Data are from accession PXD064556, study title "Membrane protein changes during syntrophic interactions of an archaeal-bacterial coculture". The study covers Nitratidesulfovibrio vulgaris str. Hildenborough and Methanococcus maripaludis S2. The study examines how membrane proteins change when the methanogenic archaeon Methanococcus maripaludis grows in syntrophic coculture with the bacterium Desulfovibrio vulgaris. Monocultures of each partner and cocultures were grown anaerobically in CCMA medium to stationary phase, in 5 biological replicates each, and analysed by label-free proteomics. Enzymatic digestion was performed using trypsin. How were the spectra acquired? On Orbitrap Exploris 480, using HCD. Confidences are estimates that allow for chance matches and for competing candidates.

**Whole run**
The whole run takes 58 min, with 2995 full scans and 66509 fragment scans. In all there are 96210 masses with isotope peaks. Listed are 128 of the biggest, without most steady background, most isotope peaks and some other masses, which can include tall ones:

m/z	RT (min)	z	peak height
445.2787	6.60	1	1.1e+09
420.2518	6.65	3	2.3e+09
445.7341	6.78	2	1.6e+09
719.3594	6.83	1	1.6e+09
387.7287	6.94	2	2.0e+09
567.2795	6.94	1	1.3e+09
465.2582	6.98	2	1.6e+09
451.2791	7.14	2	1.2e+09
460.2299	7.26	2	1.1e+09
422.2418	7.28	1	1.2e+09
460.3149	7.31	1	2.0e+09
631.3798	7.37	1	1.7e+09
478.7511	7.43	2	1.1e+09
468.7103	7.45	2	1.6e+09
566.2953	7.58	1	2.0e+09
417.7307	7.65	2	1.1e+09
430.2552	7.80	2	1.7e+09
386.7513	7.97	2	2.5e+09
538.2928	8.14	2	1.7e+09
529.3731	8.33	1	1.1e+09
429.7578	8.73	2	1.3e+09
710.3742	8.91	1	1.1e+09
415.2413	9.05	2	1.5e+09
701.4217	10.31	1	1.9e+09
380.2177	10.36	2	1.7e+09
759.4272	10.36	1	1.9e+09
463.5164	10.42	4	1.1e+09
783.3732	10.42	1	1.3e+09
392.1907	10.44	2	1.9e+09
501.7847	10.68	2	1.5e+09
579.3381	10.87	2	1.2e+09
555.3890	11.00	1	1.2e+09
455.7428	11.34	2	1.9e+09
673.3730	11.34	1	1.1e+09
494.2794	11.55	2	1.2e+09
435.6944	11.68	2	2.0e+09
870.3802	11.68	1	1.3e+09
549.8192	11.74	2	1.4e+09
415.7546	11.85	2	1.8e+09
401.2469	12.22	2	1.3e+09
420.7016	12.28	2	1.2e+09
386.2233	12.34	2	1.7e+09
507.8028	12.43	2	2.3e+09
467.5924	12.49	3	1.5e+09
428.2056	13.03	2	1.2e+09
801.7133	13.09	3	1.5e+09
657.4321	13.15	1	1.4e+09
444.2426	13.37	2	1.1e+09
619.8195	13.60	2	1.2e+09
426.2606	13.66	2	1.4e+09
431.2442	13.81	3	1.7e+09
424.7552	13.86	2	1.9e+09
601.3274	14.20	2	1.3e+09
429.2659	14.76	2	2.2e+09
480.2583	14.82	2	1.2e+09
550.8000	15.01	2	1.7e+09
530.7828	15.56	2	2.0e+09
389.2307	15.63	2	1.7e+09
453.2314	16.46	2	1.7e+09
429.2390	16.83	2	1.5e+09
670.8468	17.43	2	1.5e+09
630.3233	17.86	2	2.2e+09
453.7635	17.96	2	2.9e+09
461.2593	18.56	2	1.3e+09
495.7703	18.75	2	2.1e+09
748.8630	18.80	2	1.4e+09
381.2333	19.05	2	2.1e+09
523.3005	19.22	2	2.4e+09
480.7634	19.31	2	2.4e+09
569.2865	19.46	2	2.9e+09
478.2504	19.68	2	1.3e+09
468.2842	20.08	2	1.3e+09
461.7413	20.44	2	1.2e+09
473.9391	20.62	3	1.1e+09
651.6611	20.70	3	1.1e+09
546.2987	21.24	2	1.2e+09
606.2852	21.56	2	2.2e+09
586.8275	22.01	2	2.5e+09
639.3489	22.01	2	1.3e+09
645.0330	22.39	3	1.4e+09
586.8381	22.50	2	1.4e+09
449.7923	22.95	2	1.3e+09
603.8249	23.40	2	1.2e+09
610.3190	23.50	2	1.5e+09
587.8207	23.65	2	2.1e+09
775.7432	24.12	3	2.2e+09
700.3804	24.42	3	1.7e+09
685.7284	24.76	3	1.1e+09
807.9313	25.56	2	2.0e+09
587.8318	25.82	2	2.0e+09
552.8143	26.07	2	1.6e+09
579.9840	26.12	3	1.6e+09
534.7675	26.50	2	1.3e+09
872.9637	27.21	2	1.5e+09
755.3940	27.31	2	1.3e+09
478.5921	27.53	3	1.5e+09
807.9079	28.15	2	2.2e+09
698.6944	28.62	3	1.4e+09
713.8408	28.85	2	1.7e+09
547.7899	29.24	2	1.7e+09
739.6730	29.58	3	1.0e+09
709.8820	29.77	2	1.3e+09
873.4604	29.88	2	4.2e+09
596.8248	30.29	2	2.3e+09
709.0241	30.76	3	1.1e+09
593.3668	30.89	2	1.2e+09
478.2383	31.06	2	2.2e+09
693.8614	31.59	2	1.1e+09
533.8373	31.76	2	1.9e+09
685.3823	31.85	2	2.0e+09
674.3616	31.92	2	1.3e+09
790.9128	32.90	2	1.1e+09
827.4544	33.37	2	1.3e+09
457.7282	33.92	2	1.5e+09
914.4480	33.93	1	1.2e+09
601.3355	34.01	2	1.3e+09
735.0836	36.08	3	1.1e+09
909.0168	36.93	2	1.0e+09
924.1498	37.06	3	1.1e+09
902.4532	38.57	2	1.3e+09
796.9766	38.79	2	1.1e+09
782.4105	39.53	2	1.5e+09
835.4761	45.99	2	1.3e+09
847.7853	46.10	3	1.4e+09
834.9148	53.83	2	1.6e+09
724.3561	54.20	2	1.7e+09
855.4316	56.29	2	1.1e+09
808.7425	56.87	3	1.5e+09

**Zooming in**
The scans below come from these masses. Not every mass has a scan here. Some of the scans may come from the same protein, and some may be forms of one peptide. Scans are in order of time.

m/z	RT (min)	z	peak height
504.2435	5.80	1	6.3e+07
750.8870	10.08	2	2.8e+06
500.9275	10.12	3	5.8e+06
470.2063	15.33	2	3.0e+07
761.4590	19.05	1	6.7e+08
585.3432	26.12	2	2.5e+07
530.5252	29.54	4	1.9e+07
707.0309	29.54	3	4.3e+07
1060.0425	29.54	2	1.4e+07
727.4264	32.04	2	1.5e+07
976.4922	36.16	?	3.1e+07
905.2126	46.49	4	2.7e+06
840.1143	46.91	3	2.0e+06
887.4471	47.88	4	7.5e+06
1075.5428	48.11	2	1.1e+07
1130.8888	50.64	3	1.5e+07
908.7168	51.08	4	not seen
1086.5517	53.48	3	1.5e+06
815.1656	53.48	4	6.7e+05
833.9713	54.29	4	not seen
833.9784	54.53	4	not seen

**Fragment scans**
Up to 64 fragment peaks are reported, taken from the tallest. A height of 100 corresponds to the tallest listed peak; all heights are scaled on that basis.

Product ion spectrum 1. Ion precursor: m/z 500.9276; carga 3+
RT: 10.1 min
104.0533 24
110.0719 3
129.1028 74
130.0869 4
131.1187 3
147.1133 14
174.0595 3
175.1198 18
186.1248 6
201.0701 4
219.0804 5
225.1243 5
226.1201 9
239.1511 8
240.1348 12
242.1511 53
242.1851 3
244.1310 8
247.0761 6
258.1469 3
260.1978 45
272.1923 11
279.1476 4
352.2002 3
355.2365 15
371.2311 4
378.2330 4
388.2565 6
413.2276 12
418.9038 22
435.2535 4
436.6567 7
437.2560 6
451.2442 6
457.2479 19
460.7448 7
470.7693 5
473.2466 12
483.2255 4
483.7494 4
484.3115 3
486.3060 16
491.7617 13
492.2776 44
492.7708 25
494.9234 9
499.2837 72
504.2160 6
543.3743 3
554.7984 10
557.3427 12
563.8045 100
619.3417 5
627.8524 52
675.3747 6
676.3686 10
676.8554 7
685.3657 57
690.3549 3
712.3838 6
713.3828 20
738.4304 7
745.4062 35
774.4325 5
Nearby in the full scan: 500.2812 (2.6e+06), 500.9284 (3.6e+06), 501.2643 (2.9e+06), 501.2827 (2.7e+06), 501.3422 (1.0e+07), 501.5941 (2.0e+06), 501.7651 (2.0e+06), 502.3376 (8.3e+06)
First choice: MDKEGANPDRVIR (prob. 99%)
Protein: Translation initiation factor IF-2 (infB, Q72ER1, Nitratidesulfovibrio vulgaris)
Peak assignments: 104.0533 (M immonium) | 175.1198 (y1) | 219.0804 (a2) | 240.1348 (internal KE-H2O) | 244.1310 (internal DK) | 247.0761 (b2) | 258.1469 (internal KE) | 272.1923 (y4++) | 378.2330 (y6++) | 418.9038 (y11+++) | 435.2535 (y7++) | 457.2479 (y12+++) | 470.7693 (y8++) | 494.9234 (prec-H2O+++) | 499.2837 (y9++) | 504.2160 (b4) | 543.3743 (y4) | 554.7984 (y10-H2O++) | 563.8045 (y10++) | 619.3417 (y11-NH3++) | 627.8524 (y11++) | 676.8554 (y12-NH3++) | 685.3657 (y12++) | 738.4304 (y6-NH3)

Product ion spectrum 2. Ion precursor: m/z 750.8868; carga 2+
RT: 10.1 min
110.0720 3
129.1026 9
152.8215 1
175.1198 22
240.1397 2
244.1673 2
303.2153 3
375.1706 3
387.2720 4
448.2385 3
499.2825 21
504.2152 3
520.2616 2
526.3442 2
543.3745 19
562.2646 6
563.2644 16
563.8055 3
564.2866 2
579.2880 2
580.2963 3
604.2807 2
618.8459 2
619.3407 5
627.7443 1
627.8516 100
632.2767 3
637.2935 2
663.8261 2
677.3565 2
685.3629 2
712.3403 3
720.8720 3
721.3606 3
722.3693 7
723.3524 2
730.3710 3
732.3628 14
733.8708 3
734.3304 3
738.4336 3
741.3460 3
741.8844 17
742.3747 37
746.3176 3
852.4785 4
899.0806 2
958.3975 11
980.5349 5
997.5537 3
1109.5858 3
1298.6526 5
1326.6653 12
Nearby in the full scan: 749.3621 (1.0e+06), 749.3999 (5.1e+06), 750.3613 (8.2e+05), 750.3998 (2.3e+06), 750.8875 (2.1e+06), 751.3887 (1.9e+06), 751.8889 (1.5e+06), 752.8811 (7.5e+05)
The same neutral mass as scan 1, at another charge and at about the same time. Recurring here: scan 1's b4, y1, y4, y9++, y10++, y11++ and y12++.
First choice: MDKEGANPDRVIR (prob. 99%)
Protein: Translation initiation factor IF-2 (infB, Q72ER1, Nitratidesulfovibrio vulgaris)
Peak assignments: 175.1198 (y1) | 375.1706 (b3) | 387.2720 (y3) | 499.2825 (y9++) | 504.2152 (b4) | 526.3442 (y4-NH3) | 543.3745 (y4) | 563.8055 (y10++) | 604.2807 (a6) | 618.8459 (y11-H2O++) | 619.3407 (y11-NH3++) | 627.8516 (y11++) | 632.2767 (b6) | 663.8261 (b12++) | 685.3629 (y12++) | 738.4336 (y6-NH3) | 741.8844 (prec-H2O++) | 742.3747 (prec-NH3++) | 746.3176 (b7) | 852.4785 (y7-NH3) | 958.3975 (b9) | 980.5349 (y9-NH3) | 997.5537 (y9) | 1109.5858 (y10-NH3) | 1298.6526 (a12) | 1326.6653 (b12)

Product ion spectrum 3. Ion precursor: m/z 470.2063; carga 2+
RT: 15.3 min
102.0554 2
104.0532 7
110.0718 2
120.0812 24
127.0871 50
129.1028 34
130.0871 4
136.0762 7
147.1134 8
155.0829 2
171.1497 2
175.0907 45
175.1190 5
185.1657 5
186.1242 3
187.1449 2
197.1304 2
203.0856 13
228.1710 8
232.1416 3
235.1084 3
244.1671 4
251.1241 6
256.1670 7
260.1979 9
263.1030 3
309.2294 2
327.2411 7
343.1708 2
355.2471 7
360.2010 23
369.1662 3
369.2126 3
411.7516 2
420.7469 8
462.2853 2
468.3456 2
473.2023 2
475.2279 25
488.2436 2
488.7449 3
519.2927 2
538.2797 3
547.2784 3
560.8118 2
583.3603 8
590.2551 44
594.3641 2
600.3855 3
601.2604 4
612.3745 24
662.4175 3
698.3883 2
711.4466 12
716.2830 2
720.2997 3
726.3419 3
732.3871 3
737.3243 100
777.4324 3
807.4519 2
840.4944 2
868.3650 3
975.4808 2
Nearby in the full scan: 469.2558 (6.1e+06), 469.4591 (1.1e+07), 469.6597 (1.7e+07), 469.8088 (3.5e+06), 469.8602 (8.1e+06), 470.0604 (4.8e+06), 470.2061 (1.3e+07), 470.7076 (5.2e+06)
First choice: AMFDDQGR (prob. 99%)
Protein: Translation initiation factor IF-2 (infB, Q72ER1, Nitratidesulfovibrio vulgaris)
Peak assignments: 104.0532 (M immonium) | 120.0812 (F immonium) | 175.0907 (a2) | 175.1190 (y1) | 203.0856 (b2) | 232.1416 (y2) | 235.1084 (internal FD-CO) | 263.1030 (internal FD) | 343.1708 (y3-NH3) | 360.2010 (y3) | 369.1662 (y6++) | 475.2279 (y4) | 590.2551 (y5) | 720.2997 (y6-NH3) | 737.3243 (y6) | 868.3650 (y7)
Probable second peptide in the scan: RVVIDKENTTIVDGAGKGDDIK/5 at m/z 469.46, with 147.1134 (y1) | 260.1979 (y2) | 355.2471 (b3) | 547.2784 (y5) | 583.3603 (b5) | 732.3871 (y7) | 840.4944 (b7) | 975.4808 (y10)

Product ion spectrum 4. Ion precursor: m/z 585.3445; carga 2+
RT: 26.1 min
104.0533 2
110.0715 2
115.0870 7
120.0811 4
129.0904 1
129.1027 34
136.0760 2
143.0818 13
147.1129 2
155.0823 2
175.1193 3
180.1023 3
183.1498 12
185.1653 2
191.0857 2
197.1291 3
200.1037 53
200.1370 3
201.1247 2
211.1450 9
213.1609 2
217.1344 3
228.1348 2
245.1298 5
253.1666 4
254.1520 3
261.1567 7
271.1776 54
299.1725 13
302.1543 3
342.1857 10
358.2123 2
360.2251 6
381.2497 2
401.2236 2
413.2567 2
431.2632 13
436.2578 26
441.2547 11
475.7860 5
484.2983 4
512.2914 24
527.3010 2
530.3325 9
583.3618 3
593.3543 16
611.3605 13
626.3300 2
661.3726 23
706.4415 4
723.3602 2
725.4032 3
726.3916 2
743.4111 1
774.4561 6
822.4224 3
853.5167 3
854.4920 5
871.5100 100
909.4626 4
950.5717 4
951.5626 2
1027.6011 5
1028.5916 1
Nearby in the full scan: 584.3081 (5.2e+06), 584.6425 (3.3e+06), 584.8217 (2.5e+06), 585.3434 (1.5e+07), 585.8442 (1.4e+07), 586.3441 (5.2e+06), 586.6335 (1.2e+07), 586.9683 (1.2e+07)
First choice: AAGVPIMVAVNK (prob. 99%)
Protein: Translation initiation factor IF-2 (infB, Q72ER1, Nitratidesulfovibrio vulgaris)
Peak assignments: 104.0533 (M immonium) | 115.0870 (a2) | 129.1027 (y1-H2O) | 143.0818 (b2) | 147.1129 (y1) | 183.1498 (internal PI-CO) | 197.1291 (internal VP) | 200.1037 (b3) | 211.1450 (internal PI) | 228.1348 (internal AGV) | 254.1520 (internal GVP) | 261.1567 (y2) | 271.1776 (a4) | 299.1725 (b4) | 302.1543 (internal MVA) | 342.1857 (internal PIM) | 360.2251 (y3) | 401.2236 (internal MVAV) | 431.2632 (y4) | 436.2578 (y8++) | 441.2547 (internal VPIM) | 512.2914 (internal PIMVA) | 530.3325 (y5) | 611.3605 (internal PIMVAV) | 661.3726 (y6) | 774.4561 (y7) | 871.5100 (y8) | 1027.6011 (y10)

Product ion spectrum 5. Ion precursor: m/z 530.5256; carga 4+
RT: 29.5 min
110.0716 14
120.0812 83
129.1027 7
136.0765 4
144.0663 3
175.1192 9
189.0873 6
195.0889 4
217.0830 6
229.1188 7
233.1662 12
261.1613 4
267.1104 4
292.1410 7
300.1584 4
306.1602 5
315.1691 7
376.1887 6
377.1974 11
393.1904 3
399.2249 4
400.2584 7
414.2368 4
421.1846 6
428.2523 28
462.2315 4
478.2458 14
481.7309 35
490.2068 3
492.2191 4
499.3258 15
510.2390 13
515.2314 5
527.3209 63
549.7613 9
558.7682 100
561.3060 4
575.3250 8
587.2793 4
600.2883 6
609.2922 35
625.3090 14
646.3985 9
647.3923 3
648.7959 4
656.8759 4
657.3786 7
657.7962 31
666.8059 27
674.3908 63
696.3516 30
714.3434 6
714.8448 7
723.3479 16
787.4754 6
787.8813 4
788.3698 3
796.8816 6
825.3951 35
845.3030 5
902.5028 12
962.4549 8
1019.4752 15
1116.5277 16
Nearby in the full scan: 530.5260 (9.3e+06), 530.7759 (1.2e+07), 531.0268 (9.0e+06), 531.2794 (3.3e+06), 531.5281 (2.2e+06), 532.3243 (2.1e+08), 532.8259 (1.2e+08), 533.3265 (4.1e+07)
First choice: KGEIVFLDTPGHEAFTAMR (prob. 99%)
Protein: Translation initiation factor IF-2 (infB, Q72ER1, Nitratidesulfovibrio vulgaris)
Peak assignments: 110.0716 (H immonium) | 120.0812 (F immonium) | 175.1192 (y1) | 189.0873 (internal DT-CO) | 195.0889 (internal GH) | 217.0830 (internal DT) | 229.1188 (internal LD) | 233.1662 (internal FL-CO) | 261.1613 (internal FL) | 267.1104 (internal HE) | 292.1410 (internal PGH) | 300.1584 (internal GEI) | 306.1602 (y2) | 315.1691 (b3) | 376.1887 (internal FLD) | 377.1974 (y3) | 393.1904 (internal TPGH) | 399.2249 (internal GEIV) | 400.2584 (a4) | 421.1846 (internal PGHE) | 428.2523 (b4) | 478.2458 (y4) | 481.7309 (y8++) | 492.2191 (internal PGHEA) | 499.3258 (a5) | 510.2390 (y9++) | 527.3209 (b5) | 549.7613 (y10-H2O++) | 558.7682 (y10++) | 600.2883 (y11-H2O++) | 609.2922 (y11++) | 625.3090 (y5) | 646.3985 (a6) | 657.7962 (y12-H2O++) | 666.8059 (y12++) | 674.3908 (b6) | 696.3516 (y6) | 714.3434 (y13-H2O++) | 714.8448 (y13-H2O++ isotope) | 723.3479 (y13++) | 787.4754 (b7) | 787.8813 (y14-H2O++) | 788.3698 (y14-NH3++) | 796.8816 (y14++) | 825.3951 (y7) | 902.5028 (b8) | 962.4549 (y8) | 1019.4752 (y9) | 1116.5277 (y10)

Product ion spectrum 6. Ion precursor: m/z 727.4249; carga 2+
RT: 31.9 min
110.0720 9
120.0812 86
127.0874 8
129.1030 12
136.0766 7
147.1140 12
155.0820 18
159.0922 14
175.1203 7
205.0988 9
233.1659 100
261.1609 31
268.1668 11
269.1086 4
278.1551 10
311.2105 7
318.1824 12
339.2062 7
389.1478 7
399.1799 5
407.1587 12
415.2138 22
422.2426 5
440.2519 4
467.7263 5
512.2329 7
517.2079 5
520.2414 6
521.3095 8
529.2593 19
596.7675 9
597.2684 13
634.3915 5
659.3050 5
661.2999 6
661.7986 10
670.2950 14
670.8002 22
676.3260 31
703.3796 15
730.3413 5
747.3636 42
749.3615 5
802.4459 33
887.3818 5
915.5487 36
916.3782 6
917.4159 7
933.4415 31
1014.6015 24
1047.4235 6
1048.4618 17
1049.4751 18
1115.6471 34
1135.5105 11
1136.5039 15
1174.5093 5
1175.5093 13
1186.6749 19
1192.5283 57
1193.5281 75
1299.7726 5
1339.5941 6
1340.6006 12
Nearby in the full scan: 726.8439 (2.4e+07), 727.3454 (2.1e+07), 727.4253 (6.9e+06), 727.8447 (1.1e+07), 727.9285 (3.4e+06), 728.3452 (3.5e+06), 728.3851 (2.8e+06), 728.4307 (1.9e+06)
First choice: GPLATVLVQEGTLR (prob. 99%)
Protein: Translation initiation factor IF-2 (infB, Q72ER1, Nitratidesulfovibrio vulgaris)
Peak assignments: 127.0874 (a2) | 155.0820 (b2) | 175.1203 (y1) | 268.1668 (b3) | 311.2105 (a4) | 339.2062 (b4) | 422.2426 (b5-H2O) | 440.2519 (b5) | 521.3095 (b6-H2O) | 634.3915 (b7-H2O) | 703.3796 (y6) | 802.4459 (y7) | 1014.6015 (y9) | 1115.6471 (y10) | 1186.6749 (y11) | 1299.7726 (y12)
Probable second peptide in the scan: LFGSDWAFNHMK/2 at m/z 726.84, with 147.1140 (y1) | 261.1609 (b2) | 278.1551 (y2) | 318.1824 (b3) | 415.2138 (y3) | 520.2414 (b5) | 529.2593 (y4) | 676.3260 (y5) | 747.3636 (y6) | 933.4415 (y7) | 1135.5105 (y9) | 1192.5283 (y10) | 1339.5941 (y11)

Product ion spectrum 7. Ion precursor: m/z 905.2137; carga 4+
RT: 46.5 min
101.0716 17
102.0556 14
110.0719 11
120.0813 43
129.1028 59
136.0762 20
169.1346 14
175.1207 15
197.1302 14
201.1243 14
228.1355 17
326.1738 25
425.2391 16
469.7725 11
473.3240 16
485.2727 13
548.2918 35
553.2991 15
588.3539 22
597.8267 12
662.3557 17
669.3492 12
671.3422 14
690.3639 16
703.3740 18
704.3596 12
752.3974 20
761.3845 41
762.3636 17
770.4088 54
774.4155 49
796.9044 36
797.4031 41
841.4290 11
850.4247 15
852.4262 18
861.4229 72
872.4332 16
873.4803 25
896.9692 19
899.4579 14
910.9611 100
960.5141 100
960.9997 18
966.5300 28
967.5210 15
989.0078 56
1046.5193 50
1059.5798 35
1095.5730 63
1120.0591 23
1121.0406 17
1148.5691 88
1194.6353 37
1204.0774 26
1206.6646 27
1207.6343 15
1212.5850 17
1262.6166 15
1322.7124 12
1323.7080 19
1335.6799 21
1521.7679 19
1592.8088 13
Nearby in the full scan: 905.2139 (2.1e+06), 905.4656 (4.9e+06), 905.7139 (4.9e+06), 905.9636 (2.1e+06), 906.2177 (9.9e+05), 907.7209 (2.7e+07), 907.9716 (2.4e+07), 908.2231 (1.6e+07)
First choice: VKEAGPSTPVEVQGFDGVVEAGEEFVSVADDKVAR (prob. 99%)
Protein: Translation initiation factor IF-2 (infB, Q72ER1, Nitratidesulfovibrio vulgaris)
Peak assignments: 101.0716 (Q immonium) | 102.0556 (E immonium) | 120.0813 (F immonium) | 169.1346 (internal PV-CO) | 175.1207 (y1) | 197.1302 (internal PV) | 228.1355 (internal VQ) | 326.1738 (b7-H2O++) | 425.2391 (internal PVEV) | 473.3240 (y4) | 485.2727 (b5) | 548.2918 (b11++) | 553.2991 (internal PVEVQ) | 588.3539 (y5) | 597.8267 (b12++) | 669.3492 (b7) | 690.3639 (b14++) | 703.3740 (y6) | 752.3974 (b8-H2O) | 761.3845 (y14++) | 770.4088 (b8) | 774.4155 (y7) | 796.9044 (y15++) | 797.4031 (y15++ isotope) | 850.4247 (b9-NH3) | 852.4262 (y16-H2O++) | 861.4229 (y16++) | 873.4803 (y8) | 899.4579 (b18++) | 910.9611 (y17++) | 960.5141 (y9) | 966.5300 (b10) | 989.0078 (y19++) | 1046.5193 (y20++) | 1059.5798 (y10) | 1095.5730 (b11) | 1120.0591 (y21++) | 1148.5691 (y22++) | 1194.6353 (b12) | 1204.0774 (y23-NH3++) | 1206.6646 (y11) | 1212.5850 (y23++) | 1322.7124 (b13) | 1323.7080 (b13 isotope) | 1335.6799 (y12) | 1521.7679 (y14) | 1592.8088 (y15)

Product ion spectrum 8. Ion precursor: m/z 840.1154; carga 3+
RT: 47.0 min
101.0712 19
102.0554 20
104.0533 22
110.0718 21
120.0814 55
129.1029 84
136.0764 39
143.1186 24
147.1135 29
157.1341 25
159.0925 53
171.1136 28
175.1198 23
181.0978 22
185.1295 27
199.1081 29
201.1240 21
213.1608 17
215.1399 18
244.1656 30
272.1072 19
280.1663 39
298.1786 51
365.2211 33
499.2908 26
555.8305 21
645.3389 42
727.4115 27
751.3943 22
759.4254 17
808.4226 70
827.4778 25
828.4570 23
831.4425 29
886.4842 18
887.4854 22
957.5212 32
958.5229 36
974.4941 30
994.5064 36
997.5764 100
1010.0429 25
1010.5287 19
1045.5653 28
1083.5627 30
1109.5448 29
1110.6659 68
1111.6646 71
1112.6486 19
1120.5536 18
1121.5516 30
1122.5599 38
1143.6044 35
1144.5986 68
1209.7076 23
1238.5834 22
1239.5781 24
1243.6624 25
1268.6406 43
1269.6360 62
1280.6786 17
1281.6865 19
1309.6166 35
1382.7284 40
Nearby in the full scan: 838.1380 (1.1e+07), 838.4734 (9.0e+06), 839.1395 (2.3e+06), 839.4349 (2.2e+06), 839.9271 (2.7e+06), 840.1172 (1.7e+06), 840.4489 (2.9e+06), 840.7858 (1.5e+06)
First choice: VIRELSELGLVAEDWGGDTIFAK (prob. 99%)
Protein: Translation initiation factor IF-2 (infB, Q72ER1, Nitratidesulfovibrio vulgaris)
Peak assignments: 102.0554 (E immonium) | 120.0814 (F immonium) | 129.1029 (y1-H2O) | 147.1135 (y1) | 159.0925 (W immonium) | 201.1240 (y2-NH3) | 213.1608 (b2) | 365.2211 (y3) | 499.2908 (b9++) | 555.8305 (b10++) | 751.3943 (y7) | 808.4226 (y8) | 827.4778 (b7) | 994.5064 (y9) | 997.5764 (b9) | 1109.5448 (y10) | 1110.6659 (b10) | 1111.6646 (b10 isotope) | 1144.5986 (y21-H2O++) | 1209.7076 (b11) | 1238.5834 (y11) | 1239.5781 (y11 isotope) | 1309.6166 (y12)
Probable second peptide in the scan: GTMFVWAQIPEPFR/2 at m/z 839.93, with 175.1198 (y1) | 645.3389 (y5) | 886.4842 (y7) | 957.5212 (y8) | 1143.6044 (y9)

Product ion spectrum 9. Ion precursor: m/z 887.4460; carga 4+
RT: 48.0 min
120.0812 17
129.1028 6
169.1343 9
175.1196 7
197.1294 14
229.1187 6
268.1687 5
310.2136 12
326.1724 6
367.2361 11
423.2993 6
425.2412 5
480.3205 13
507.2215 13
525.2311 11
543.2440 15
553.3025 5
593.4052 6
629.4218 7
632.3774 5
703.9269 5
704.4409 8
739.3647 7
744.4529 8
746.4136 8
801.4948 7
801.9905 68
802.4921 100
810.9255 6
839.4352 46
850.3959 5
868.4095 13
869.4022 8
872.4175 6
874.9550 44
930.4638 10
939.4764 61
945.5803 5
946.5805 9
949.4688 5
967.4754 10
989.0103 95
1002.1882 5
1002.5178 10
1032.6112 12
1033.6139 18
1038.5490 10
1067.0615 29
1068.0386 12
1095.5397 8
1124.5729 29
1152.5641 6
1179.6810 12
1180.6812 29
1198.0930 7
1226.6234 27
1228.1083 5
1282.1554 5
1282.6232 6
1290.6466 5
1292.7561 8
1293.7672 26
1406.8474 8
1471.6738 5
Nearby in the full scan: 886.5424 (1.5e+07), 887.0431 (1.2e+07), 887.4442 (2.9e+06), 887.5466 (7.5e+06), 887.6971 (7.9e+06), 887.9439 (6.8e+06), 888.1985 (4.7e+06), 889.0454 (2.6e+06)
First choice: EAGPSTPVEVQGFDGVVEAGEEFVSVADDKVARR (prob. 99%)
Protein: Translation initiation factor IF-2 (infB, Q72ER1, Nitratidesulfovibrio vulgaris)
Peak assignments: 120.0812 (F immonium) | 169.1343 (internal PV-CO) | 175.1196 (y1) | 197.1294 (internal PV) | 229.1187 (internal VE) | 326.1724 (internal PVE) | 425.2412 (internal PVEV) | 525.2311 (b6-H2O) | 543.2440 (b6) | 553.3025 (internal PVEVQ) | 629.4218 (y5) | 739.3647 (b8) | 744.4529 (y6) | 746.4136 (y13++) | 810.9255 (y14++) | 839.4352 (y15++) | 850.3959 (b9-H2O) | 868.4095 (b9) | 874.9550 (y16++) | 930.4638 (y17-H2O++) | 939.4764 (y17++) | 949.4688 (b10-H2O) | 967.4754 (b10) | 989.0103 (y18++) | 1002.1882 (y28+++) | 1002.5178 (y28+++ isotope) | 1038.5490 (y19++) | 1067.0615 (y20++) | 1095.5397 (b11) | 1124.5729 (y21++) | 1152.5641 (b12) | 1198.0930 (y22++) | 1226.6234 (y23++) | 1290.6466 (y24++) | 1471.6738 (b15)
Probable second peptide in the scan: GIPVILFSSLITDKLR/2 at m/z 886.54, with 268.1687 (b3) | 367.2361 (b4) | 480.3205 (b5) | 593.4052 (b6) | 632.3774 (y5) | 945.5803 (y8) | 1032.6112 (y9) | 1179.6810 (y10) | 1292.7561 (y11)

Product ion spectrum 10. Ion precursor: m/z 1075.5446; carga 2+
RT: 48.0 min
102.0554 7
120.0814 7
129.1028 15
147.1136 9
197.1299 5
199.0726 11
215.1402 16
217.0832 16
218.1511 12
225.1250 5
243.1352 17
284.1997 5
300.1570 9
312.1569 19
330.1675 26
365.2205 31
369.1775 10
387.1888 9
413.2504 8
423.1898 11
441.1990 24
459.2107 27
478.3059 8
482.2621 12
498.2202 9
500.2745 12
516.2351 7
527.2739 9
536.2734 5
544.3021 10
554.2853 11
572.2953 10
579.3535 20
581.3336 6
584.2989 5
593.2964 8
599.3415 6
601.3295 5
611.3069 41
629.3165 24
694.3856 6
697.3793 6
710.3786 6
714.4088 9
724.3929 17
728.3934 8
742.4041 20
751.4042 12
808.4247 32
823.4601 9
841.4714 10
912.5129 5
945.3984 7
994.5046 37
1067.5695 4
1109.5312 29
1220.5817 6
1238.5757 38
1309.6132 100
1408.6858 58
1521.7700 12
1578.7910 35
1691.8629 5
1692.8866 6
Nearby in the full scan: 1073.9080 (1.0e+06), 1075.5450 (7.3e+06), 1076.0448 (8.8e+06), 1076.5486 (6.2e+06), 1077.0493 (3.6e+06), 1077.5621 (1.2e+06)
Compared with scan 8, the neutral mass is about 368.25 Da lighter. Recurring here: that scan's y1, y3, y7, y8, y9, y10, y11 and y12. Shifted by that mass: scan 8's b9 to 629.3165 (b6 here), b10 to 742.4041 (b7 here), b11 to 841.4714 (b8 here).
First choice: ELSELGLVAEDWGGDTIFAK (prob. 99%)
Protein: Translation initiation factor IF-2 (infB, Q72ER1, Nitratidesulfovibrio vulgaris)
Peak assignments: 102.0554 (a1) | 120.0814 (F immonium) | 129.1028 (y1-H2O) | 147.1136 (y1) | 199.0726 (internal SE-H2O) | 215.1402 (a2) | 217.0832 (internal SE) | 218.1511 (y2) | 225.1250 (b2-H2O) | 243.1352 (b2) | 284.1997 (internal LGL) | 300.1570 (internal ELG) | 312.1569 (b3-H2O) | 330.1675 (b3) | 365.2205 (y3) | 387.1888 (internal SELG) | 441.1990 (b4-H2O) | 459.2107 (b4) | 478.3059 (y4) | 544.3021 (a5) | 554.2853 (b5-H2O) | 572.2953 (b5) | 579.3535 (y5) | 611.3069 (b6-H2O) | 629.3165 (b6) | 694.3856 (y6) | 714.4088 (a7) | 724.3929 (b7-H2O) | 742.4041 (b7) | 751.4042 (y7) | 808.4247 (y8) | 823.4601 (b8-H2O) | 841.4714 (b8) | 912.5129 (b9) | 994.5046 (y9) | 1109.5312 (y10) | 1238.5757 (y11) | 1309.6132 (y12) | 1408.6858 (y13) | 1521.7700 (y14) | 1578.7910 (y15) | 1691.8629 (y16)

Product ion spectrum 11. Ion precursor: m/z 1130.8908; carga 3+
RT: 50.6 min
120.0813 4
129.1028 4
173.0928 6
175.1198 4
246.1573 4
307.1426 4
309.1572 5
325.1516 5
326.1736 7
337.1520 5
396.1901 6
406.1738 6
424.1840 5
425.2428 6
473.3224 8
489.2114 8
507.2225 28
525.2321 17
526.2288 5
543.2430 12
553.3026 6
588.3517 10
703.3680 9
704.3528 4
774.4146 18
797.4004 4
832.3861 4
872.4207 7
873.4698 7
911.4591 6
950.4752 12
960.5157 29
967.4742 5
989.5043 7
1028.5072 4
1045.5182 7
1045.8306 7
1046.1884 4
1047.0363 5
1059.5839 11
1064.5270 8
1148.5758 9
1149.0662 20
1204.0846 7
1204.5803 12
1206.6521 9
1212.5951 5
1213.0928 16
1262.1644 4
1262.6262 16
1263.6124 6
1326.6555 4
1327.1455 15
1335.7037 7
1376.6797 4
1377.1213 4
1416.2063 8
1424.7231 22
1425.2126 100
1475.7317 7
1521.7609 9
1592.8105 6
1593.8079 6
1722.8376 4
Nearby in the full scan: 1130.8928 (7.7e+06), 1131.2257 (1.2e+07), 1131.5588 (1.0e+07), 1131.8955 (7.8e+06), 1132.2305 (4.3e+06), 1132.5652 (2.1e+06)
Against scan 9, this peptide measures about 156.10 Da lighter. The peaks in common include scan 9's b6, b10 and y1. Shifted by that mass, divided by the ion's charge: that scan's y5 to 473.3224 (y4 here), y6 to 588.3517 (y5 here), y24++ to 1212.5951 (y23++ here).
First choice: EAGPSTPVEVQGFDGVVEAGEEFVSVADDKVAR (prob. 99%)
Protein: Translation initiation factor IF-2 (infB, Q72ER1, Nitratidesulfovibrio vulgaris)
Peak assignments: 120.0813 (F immonium) | 173.0928 (a2) | 175.1198 (y1) | 246.1573 (y2) | 326.1736 (internal PVE) | 337.1520 (b4-H2O) | 424.1840 (b5-H2O) | 425.2428 (internal PVEV) | 473.3224 (y4) | 525.2321 (b6-H2O) | 543.2430 (b6) | 553.3026 (internal PVEVQ) | 588.3517 (y5) | 774.4146 (y7) | 960.5157 (y9) | 967.4742 (b10) | 1059.5839 (y10) | 1204.0846 (y23-NH3++) | 1204.5803 (y23-NH3++ isotope) | 1206.6521 (y11) | 1212.5951 (y23++) | 1326.6555 (y25++) | 1335.7037 (y12) | 1416.2063 (y27-NH3++) | 1424.7231 (y27++) | 1521.7609 (y14) | 1592.8105 (y15) | 1593.8079 (y15 isotope)

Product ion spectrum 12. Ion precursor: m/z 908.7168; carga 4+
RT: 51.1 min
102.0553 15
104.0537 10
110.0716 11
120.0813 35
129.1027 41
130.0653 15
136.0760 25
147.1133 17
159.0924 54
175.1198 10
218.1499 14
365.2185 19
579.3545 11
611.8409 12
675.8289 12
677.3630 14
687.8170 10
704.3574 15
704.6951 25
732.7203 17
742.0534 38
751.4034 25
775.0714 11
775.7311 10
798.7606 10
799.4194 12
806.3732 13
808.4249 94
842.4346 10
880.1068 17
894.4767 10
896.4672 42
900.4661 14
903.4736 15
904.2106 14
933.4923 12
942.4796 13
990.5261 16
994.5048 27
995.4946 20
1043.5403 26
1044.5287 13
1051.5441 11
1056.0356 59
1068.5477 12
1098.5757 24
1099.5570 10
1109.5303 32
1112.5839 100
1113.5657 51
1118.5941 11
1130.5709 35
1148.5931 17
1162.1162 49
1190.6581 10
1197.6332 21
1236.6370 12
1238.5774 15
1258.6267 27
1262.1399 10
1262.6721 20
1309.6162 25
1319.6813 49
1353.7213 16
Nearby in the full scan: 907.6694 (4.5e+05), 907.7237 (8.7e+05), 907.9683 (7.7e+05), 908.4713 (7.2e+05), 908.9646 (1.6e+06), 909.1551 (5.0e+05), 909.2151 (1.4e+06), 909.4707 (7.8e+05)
Relative to scan 8, the neutral mass is about 1113.51 Da heavier. The peaks in common include scan 8's y1, y3, y7, y8, y9, y10, y11 and y12. Shifted by that mass, divided by the ion's charge: scan 8's b9++ to 1056.0356 (b19++ here), b10++ to 1112.5839 (b20++ here).
First choice: MDKEGANPDRVIRELSELGLVAEDWGGDTIFAK (prob. 90%)
Protein: Translation initiation factor IF-2 (infB, Q72ER1, Nitratidesulfovibrio vulgaris)
Peak assignments: 102.0553 (E immonium) | 104.0537 (M immonium) | 120.0813 (F immonium) | 129.1027 (y1-H2O) | 147.1133 (y1) | 159.0924 (W immonium) | 218.1499 (y2) | 365.2185 (y3) | 579.3545 (y5) | 677.3630 (y6-NH3) | 704.3574 (b19+++) | 704.6951 (b19+++ isotope) | 742.0534 (b20+++) | 751.4034 (y7) | 775.0714 (b21+++) | 798.7606 (b22+++) | 808.4249 (y8) | 880.1068 (b24+++) | 904.2106 (prec-H2O++++) | 994.5048 (y9) | 1043.5403 (y29+++) | 1056.0356 (b19++) | 1109.5303 (y10) | 1112.5839 (b20++) | 1162.1162 (b21++) | 1197.6332 (b22++) | 1238.5774 (y11) | 1262.1399 (b23++) | 1309.6162 (y12) | 1319.6813 (b24++)
Probable second peptide in the scan: LRLPGLALESDGMLQSFSPFSFVGR/3 at m/z 908.81, with 175.1198 (y1) | 896.4672 (y8) | 1130.5709 (y10) | 1258.6267 (y11) | 1353.7213 (b13)

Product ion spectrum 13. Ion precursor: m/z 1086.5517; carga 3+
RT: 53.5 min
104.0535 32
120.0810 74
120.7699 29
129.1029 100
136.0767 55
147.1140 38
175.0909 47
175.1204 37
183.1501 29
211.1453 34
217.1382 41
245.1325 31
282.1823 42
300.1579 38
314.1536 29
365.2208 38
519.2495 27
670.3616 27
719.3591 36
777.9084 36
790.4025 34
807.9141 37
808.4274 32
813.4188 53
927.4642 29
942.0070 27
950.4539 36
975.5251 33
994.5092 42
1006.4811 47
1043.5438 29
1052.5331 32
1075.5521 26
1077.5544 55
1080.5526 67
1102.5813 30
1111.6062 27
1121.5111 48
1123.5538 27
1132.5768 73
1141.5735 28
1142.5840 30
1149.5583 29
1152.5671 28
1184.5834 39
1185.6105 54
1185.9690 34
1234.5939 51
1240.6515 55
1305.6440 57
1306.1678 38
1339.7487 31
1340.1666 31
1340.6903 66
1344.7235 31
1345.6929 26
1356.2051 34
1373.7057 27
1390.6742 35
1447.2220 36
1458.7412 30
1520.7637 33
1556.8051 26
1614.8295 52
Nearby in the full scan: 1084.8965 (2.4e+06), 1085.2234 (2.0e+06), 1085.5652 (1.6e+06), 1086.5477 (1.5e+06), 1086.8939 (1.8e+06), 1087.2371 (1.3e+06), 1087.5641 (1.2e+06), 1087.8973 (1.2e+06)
Relative to scan 12, the neutral mass is about 374.20 Da lighter. Recurring here: scan 12's y1, y3, y8, y9 and y29+++. Moved by the same mass, divided by the ion's charge: scan 12's b24++ to 1132.5768 (b21++ here).
First choice: EGANPDRVIRELSELGLVAEDWGGDTIFAK (prob. 90%)
Protein: Translation initiation factor IF-2 (infB, Q72ER1, Nitratidesulfovibrio vulgaris)
Peak assignments: 120.0810 (F immonium) | 129.1029 (y1-H2O) | 147.1140 (y1) | 300.1579 (internal ELG) | 365.2208 (y3) | 808.4274 (y8) | 994.5092 (y9) | 1043.5438 (y29+++) | 1075.5521 (y20++) | 1080.5526 (prec-H2O+++) | 1132.5768 (b21++) | 1340.1666 (b25++) | 1390.6742 (b26++) | 1447.2220 (b27++) | 1520.7637 (b28++)

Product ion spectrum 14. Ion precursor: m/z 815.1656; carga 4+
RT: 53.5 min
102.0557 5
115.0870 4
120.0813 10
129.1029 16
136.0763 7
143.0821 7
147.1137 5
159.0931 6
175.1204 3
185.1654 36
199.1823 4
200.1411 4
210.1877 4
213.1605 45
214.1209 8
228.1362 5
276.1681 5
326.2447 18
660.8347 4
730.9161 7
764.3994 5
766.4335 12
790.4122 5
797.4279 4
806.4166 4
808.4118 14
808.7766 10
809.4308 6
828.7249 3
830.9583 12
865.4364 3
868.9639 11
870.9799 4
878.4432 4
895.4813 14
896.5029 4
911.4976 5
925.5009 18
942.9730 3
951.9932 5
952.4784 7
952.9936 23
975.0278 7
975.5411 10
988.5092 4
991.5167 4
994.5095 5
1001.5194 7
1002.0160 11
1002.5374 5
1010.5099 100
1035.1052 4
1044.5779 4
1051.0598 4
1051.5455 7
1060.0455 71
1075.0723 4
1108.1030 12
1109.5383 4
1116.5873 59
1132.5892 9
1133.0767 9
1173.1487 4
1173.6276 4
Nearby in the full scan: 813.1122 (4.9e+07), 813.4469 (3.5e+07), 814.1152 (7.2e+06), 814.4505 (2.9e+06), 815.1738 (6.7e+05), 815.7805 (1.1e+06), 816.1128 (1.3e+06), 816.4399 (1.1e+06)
The same neutral mass as scan 13, in a different charge state and at about the same time. Shared peaks include scan 13's b21++, y1, y8 and y9.
First choice: EGANPDRVIRELSELGLVAEDWGGDTIFAK (prob. 90%)
Protein: Translation initiation factor IF-2 (infB, Q72ER1, Nitratidesulfovibrio vulgaris)
Peak assignments: 102.0557 (a1) | 120.0813 (F immonium) | 129.1029 (y1-H2O) | 147.1137 (y1) | 159.0931 (W immonium) | 200.1411 (y2-H2O) | 790.4122 (y8-H2O) | 808.4118 (y8) | 868.9639 (b16++) | 925.5009 (b17++) | 952.4784 (b9) | 975.0278 (b18++) | 994.5095 (y9) | 1002.0160 (y19-H2O++) | 1075.0723 (b20++) | 1109.5383 (y10) | 1132.5892 (b21++)

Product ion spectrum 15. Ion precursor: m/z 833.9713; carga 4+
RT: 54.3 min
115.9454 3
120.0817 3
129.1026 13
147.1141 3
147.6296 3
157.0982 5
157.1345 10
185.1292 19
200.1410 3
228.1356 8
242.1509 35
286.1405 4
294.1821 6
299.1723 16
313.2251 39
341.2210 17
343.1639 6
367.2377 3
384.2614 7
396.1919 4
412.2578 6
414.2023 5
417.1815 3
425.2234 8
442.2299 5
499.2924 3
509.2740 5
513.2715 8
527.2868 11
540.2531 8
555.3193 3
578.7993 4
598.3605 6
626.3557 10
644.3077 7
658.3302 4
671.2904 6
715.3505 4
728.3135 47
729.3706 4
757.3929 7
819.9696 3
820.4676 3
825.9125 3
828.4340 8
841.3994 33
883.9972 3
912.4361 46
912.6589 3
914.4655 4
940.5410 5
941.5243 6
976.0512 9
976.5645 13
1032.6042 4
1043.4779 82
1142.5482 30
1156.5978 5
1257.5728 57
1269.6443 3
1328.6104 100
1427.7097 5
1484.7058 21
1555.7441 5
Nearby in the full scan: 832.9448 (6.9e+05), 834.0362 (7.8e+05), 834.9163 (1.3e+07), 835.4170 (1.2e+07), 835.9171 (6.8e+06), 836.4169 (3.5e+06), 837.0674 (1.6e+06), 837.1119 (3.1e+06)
First choice: TREGLDELLELIAIQAEILELKANPDKAAR (prob. 60%); alternatively another sequence or form (prob. 40%)
Protein: Translation initiation factor IF-2 (infB, Q72ER1, Nitratidesulfovibrio vulgaris), if the peptide is right
Peak assignments: 578.7993 (b10++) | 819.9696 (y15++) | 820.4676 (y15++ isotope) | 883.9972 (y16++) | 914.4655 (b8) | 940.5410 (y17++) | 976.0512 (y18++) | 1032.6042 (y19++) | 1156.5978 (b10)
Probable second peptide in the scan: IAGVADVMALGMDMFK/2 at m/z 834.92, with 147.1141 (y1) | 185.1292 (b2) | 242.1509 (b3) | 294.1821 (y2) | 341.2210 (b4) | 412.2578 (b5) | 425.2234 (y3) | 527.2868 (b6) | 540.2531 (y4) | 626.3557 (b7) | 671.2904 (y5) | 728.3135 (y6) | 757.3929 (b8) | 828.4340 (b9) | 841.3994 (y7) | 912.4361 (y8) | 941.5243 (b10) | 1043.4779 (y9) | 1142.5482 (y10) | 1257.5728 (y11) | 1328.6104 (y12) | 1484.7058 (y14) | 1555.7441 (y15)

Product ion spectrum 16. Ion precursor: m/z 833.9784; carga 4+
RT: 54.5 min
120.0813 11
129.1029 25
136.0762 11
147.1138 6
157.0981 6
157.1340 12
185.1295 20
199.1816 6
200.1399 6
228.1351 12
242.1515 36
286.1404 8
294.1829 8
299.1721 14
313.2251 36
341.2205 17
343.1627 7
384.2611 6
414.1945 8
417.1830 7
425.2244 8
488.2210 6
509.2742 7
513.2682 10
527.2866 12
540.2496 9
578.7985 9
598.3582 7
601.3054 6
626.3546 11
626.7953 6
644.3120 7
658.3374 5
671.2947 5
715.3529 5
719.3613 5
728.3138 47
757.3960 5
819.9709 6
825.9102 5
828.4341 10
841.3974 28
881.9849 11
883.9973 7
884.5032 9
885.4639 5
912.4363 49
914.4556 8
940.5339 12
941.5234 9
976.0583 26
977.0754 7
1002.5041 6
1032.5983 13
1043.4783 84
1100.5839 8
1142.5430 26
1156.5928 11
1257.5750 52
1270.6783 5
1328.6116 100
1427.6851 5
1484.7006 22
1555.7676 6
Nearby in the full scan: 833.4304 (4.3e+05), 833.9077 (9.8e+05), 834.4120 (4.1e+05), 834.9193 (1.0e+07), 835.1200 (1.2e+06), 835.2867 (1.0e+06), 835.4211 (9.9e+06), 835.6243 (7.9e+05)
First choice: TREGLDELLELIAIQAEILELKANPDKAAR (prob. 60%); alternatively another sequence or form (prob. 40%)
Protein: Translation initiation factor IF-2 (infB, Q72ER1, Nitratidesulfovibrio vulgaris), if the peptide is right
Peak assignments: 578.7985 (b10++) | 819.9709 (y15++) | 883.9973 (y16++) | 884.5032 (y16++ isotope) | 914.4556 (b8) | 940.5339 (y17++) | 976.0583 (y18++) | 1032.5983 (y19++) | 1156.5928 (b10)
Probable second peptide in the scan: IAGVADVMALGMDMFK/2 at m/z 834.92, with 147.1138 (y1) | 185.1295 (b2) | 242.1515 (b3) | 294.1829 (y2) | 341.2205 (b4) | 425.2244 (y3) | 527.2866 (b6) | 540.2496 (y4) | 626.3546 (b7) | 671.2947 (y5) | 728.3138 (y6) | 757.3960 (b8) | 828.4341 (b9) | 841.3974 (y7) | 912.4363 (y8) | 941.5234 (b10) | 1043.4783 (y9) | 1142.5430 (y10) | 1257.5750 (y11) | 1328.6116 (y12) | 1427.6851 (y13) | 1484.7006 (y14)

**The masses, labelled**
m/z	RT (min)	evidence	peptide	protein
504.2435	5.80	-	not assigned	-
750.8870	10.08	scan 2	MDKEGANPDRVIR	infB
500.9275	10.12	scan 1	MDKEGANPDRVIR	infB
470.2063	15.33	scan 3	AMFDDQGR	infB
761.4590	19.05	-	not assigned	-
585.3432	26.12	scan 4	AAGVPIMVAVNK	infB
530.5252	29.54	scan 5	KGEIVFLDTPGHEAFTAMR	infB
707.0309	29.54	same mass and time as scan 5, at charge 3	KGEIVFLDTPGHEAFTAMR	infB
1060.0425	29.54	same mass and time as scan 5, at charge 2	KGEIVFLDTPGHEAFTAMR	infB
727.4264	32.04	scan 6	GPLATVLVQEGTLR	infB
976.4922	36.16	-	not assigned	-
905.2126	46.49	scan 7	VKEAGPSTPVEVQGFDGVVEAGEEFVSVADDKVAR	infB
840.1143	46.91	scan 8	VIRELSELGLVAEDWGGDTIFAK	infB
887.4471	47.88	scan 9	EAGPSTPVEVQGFDGVVEAGEEFVSVADDKVARR	infB
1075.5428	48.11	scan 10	ELSELGLVAEDWGGDTIFAK	infB
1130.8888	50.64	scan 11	EAGPSTPVEVQGFDGVVEAGEEFVSVADDKVAR	infB
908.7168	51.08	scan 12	MDKEGANPDRVIRELSELGLVAEDWGGDTIFAK	infB
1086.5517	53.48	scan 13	EGANPDRVIRELSELGLVAEDWGGDTIFAK	infB
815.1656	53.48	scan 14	EGANPDRVIRELSELGLVAEDWGGDTIFAK	infB
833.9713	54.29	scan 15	TREGLDELLELIAIQAEILELKANPDKAAR (uncertain)	infB, if the peptide is right
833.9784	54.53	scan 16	TREGLDELLELIAIQAEILELKANPDKAAR (uncertain)	infB, if the peptide is right

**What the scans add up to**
- Scans 1, 2, 3, 4, 5, 6, 7, 8, 9, 10, 11, 12, 13 and 14: 12 peptides of Translation initiation factor IF-2 (infB, Q72ER1, Nitratidesulfovibrio vulgaris). These scans cover residues 626-644, 677-721, 768-781, 797-804 and 806-841 of its 1079 residues. Scans 15 and 16 may belong here too.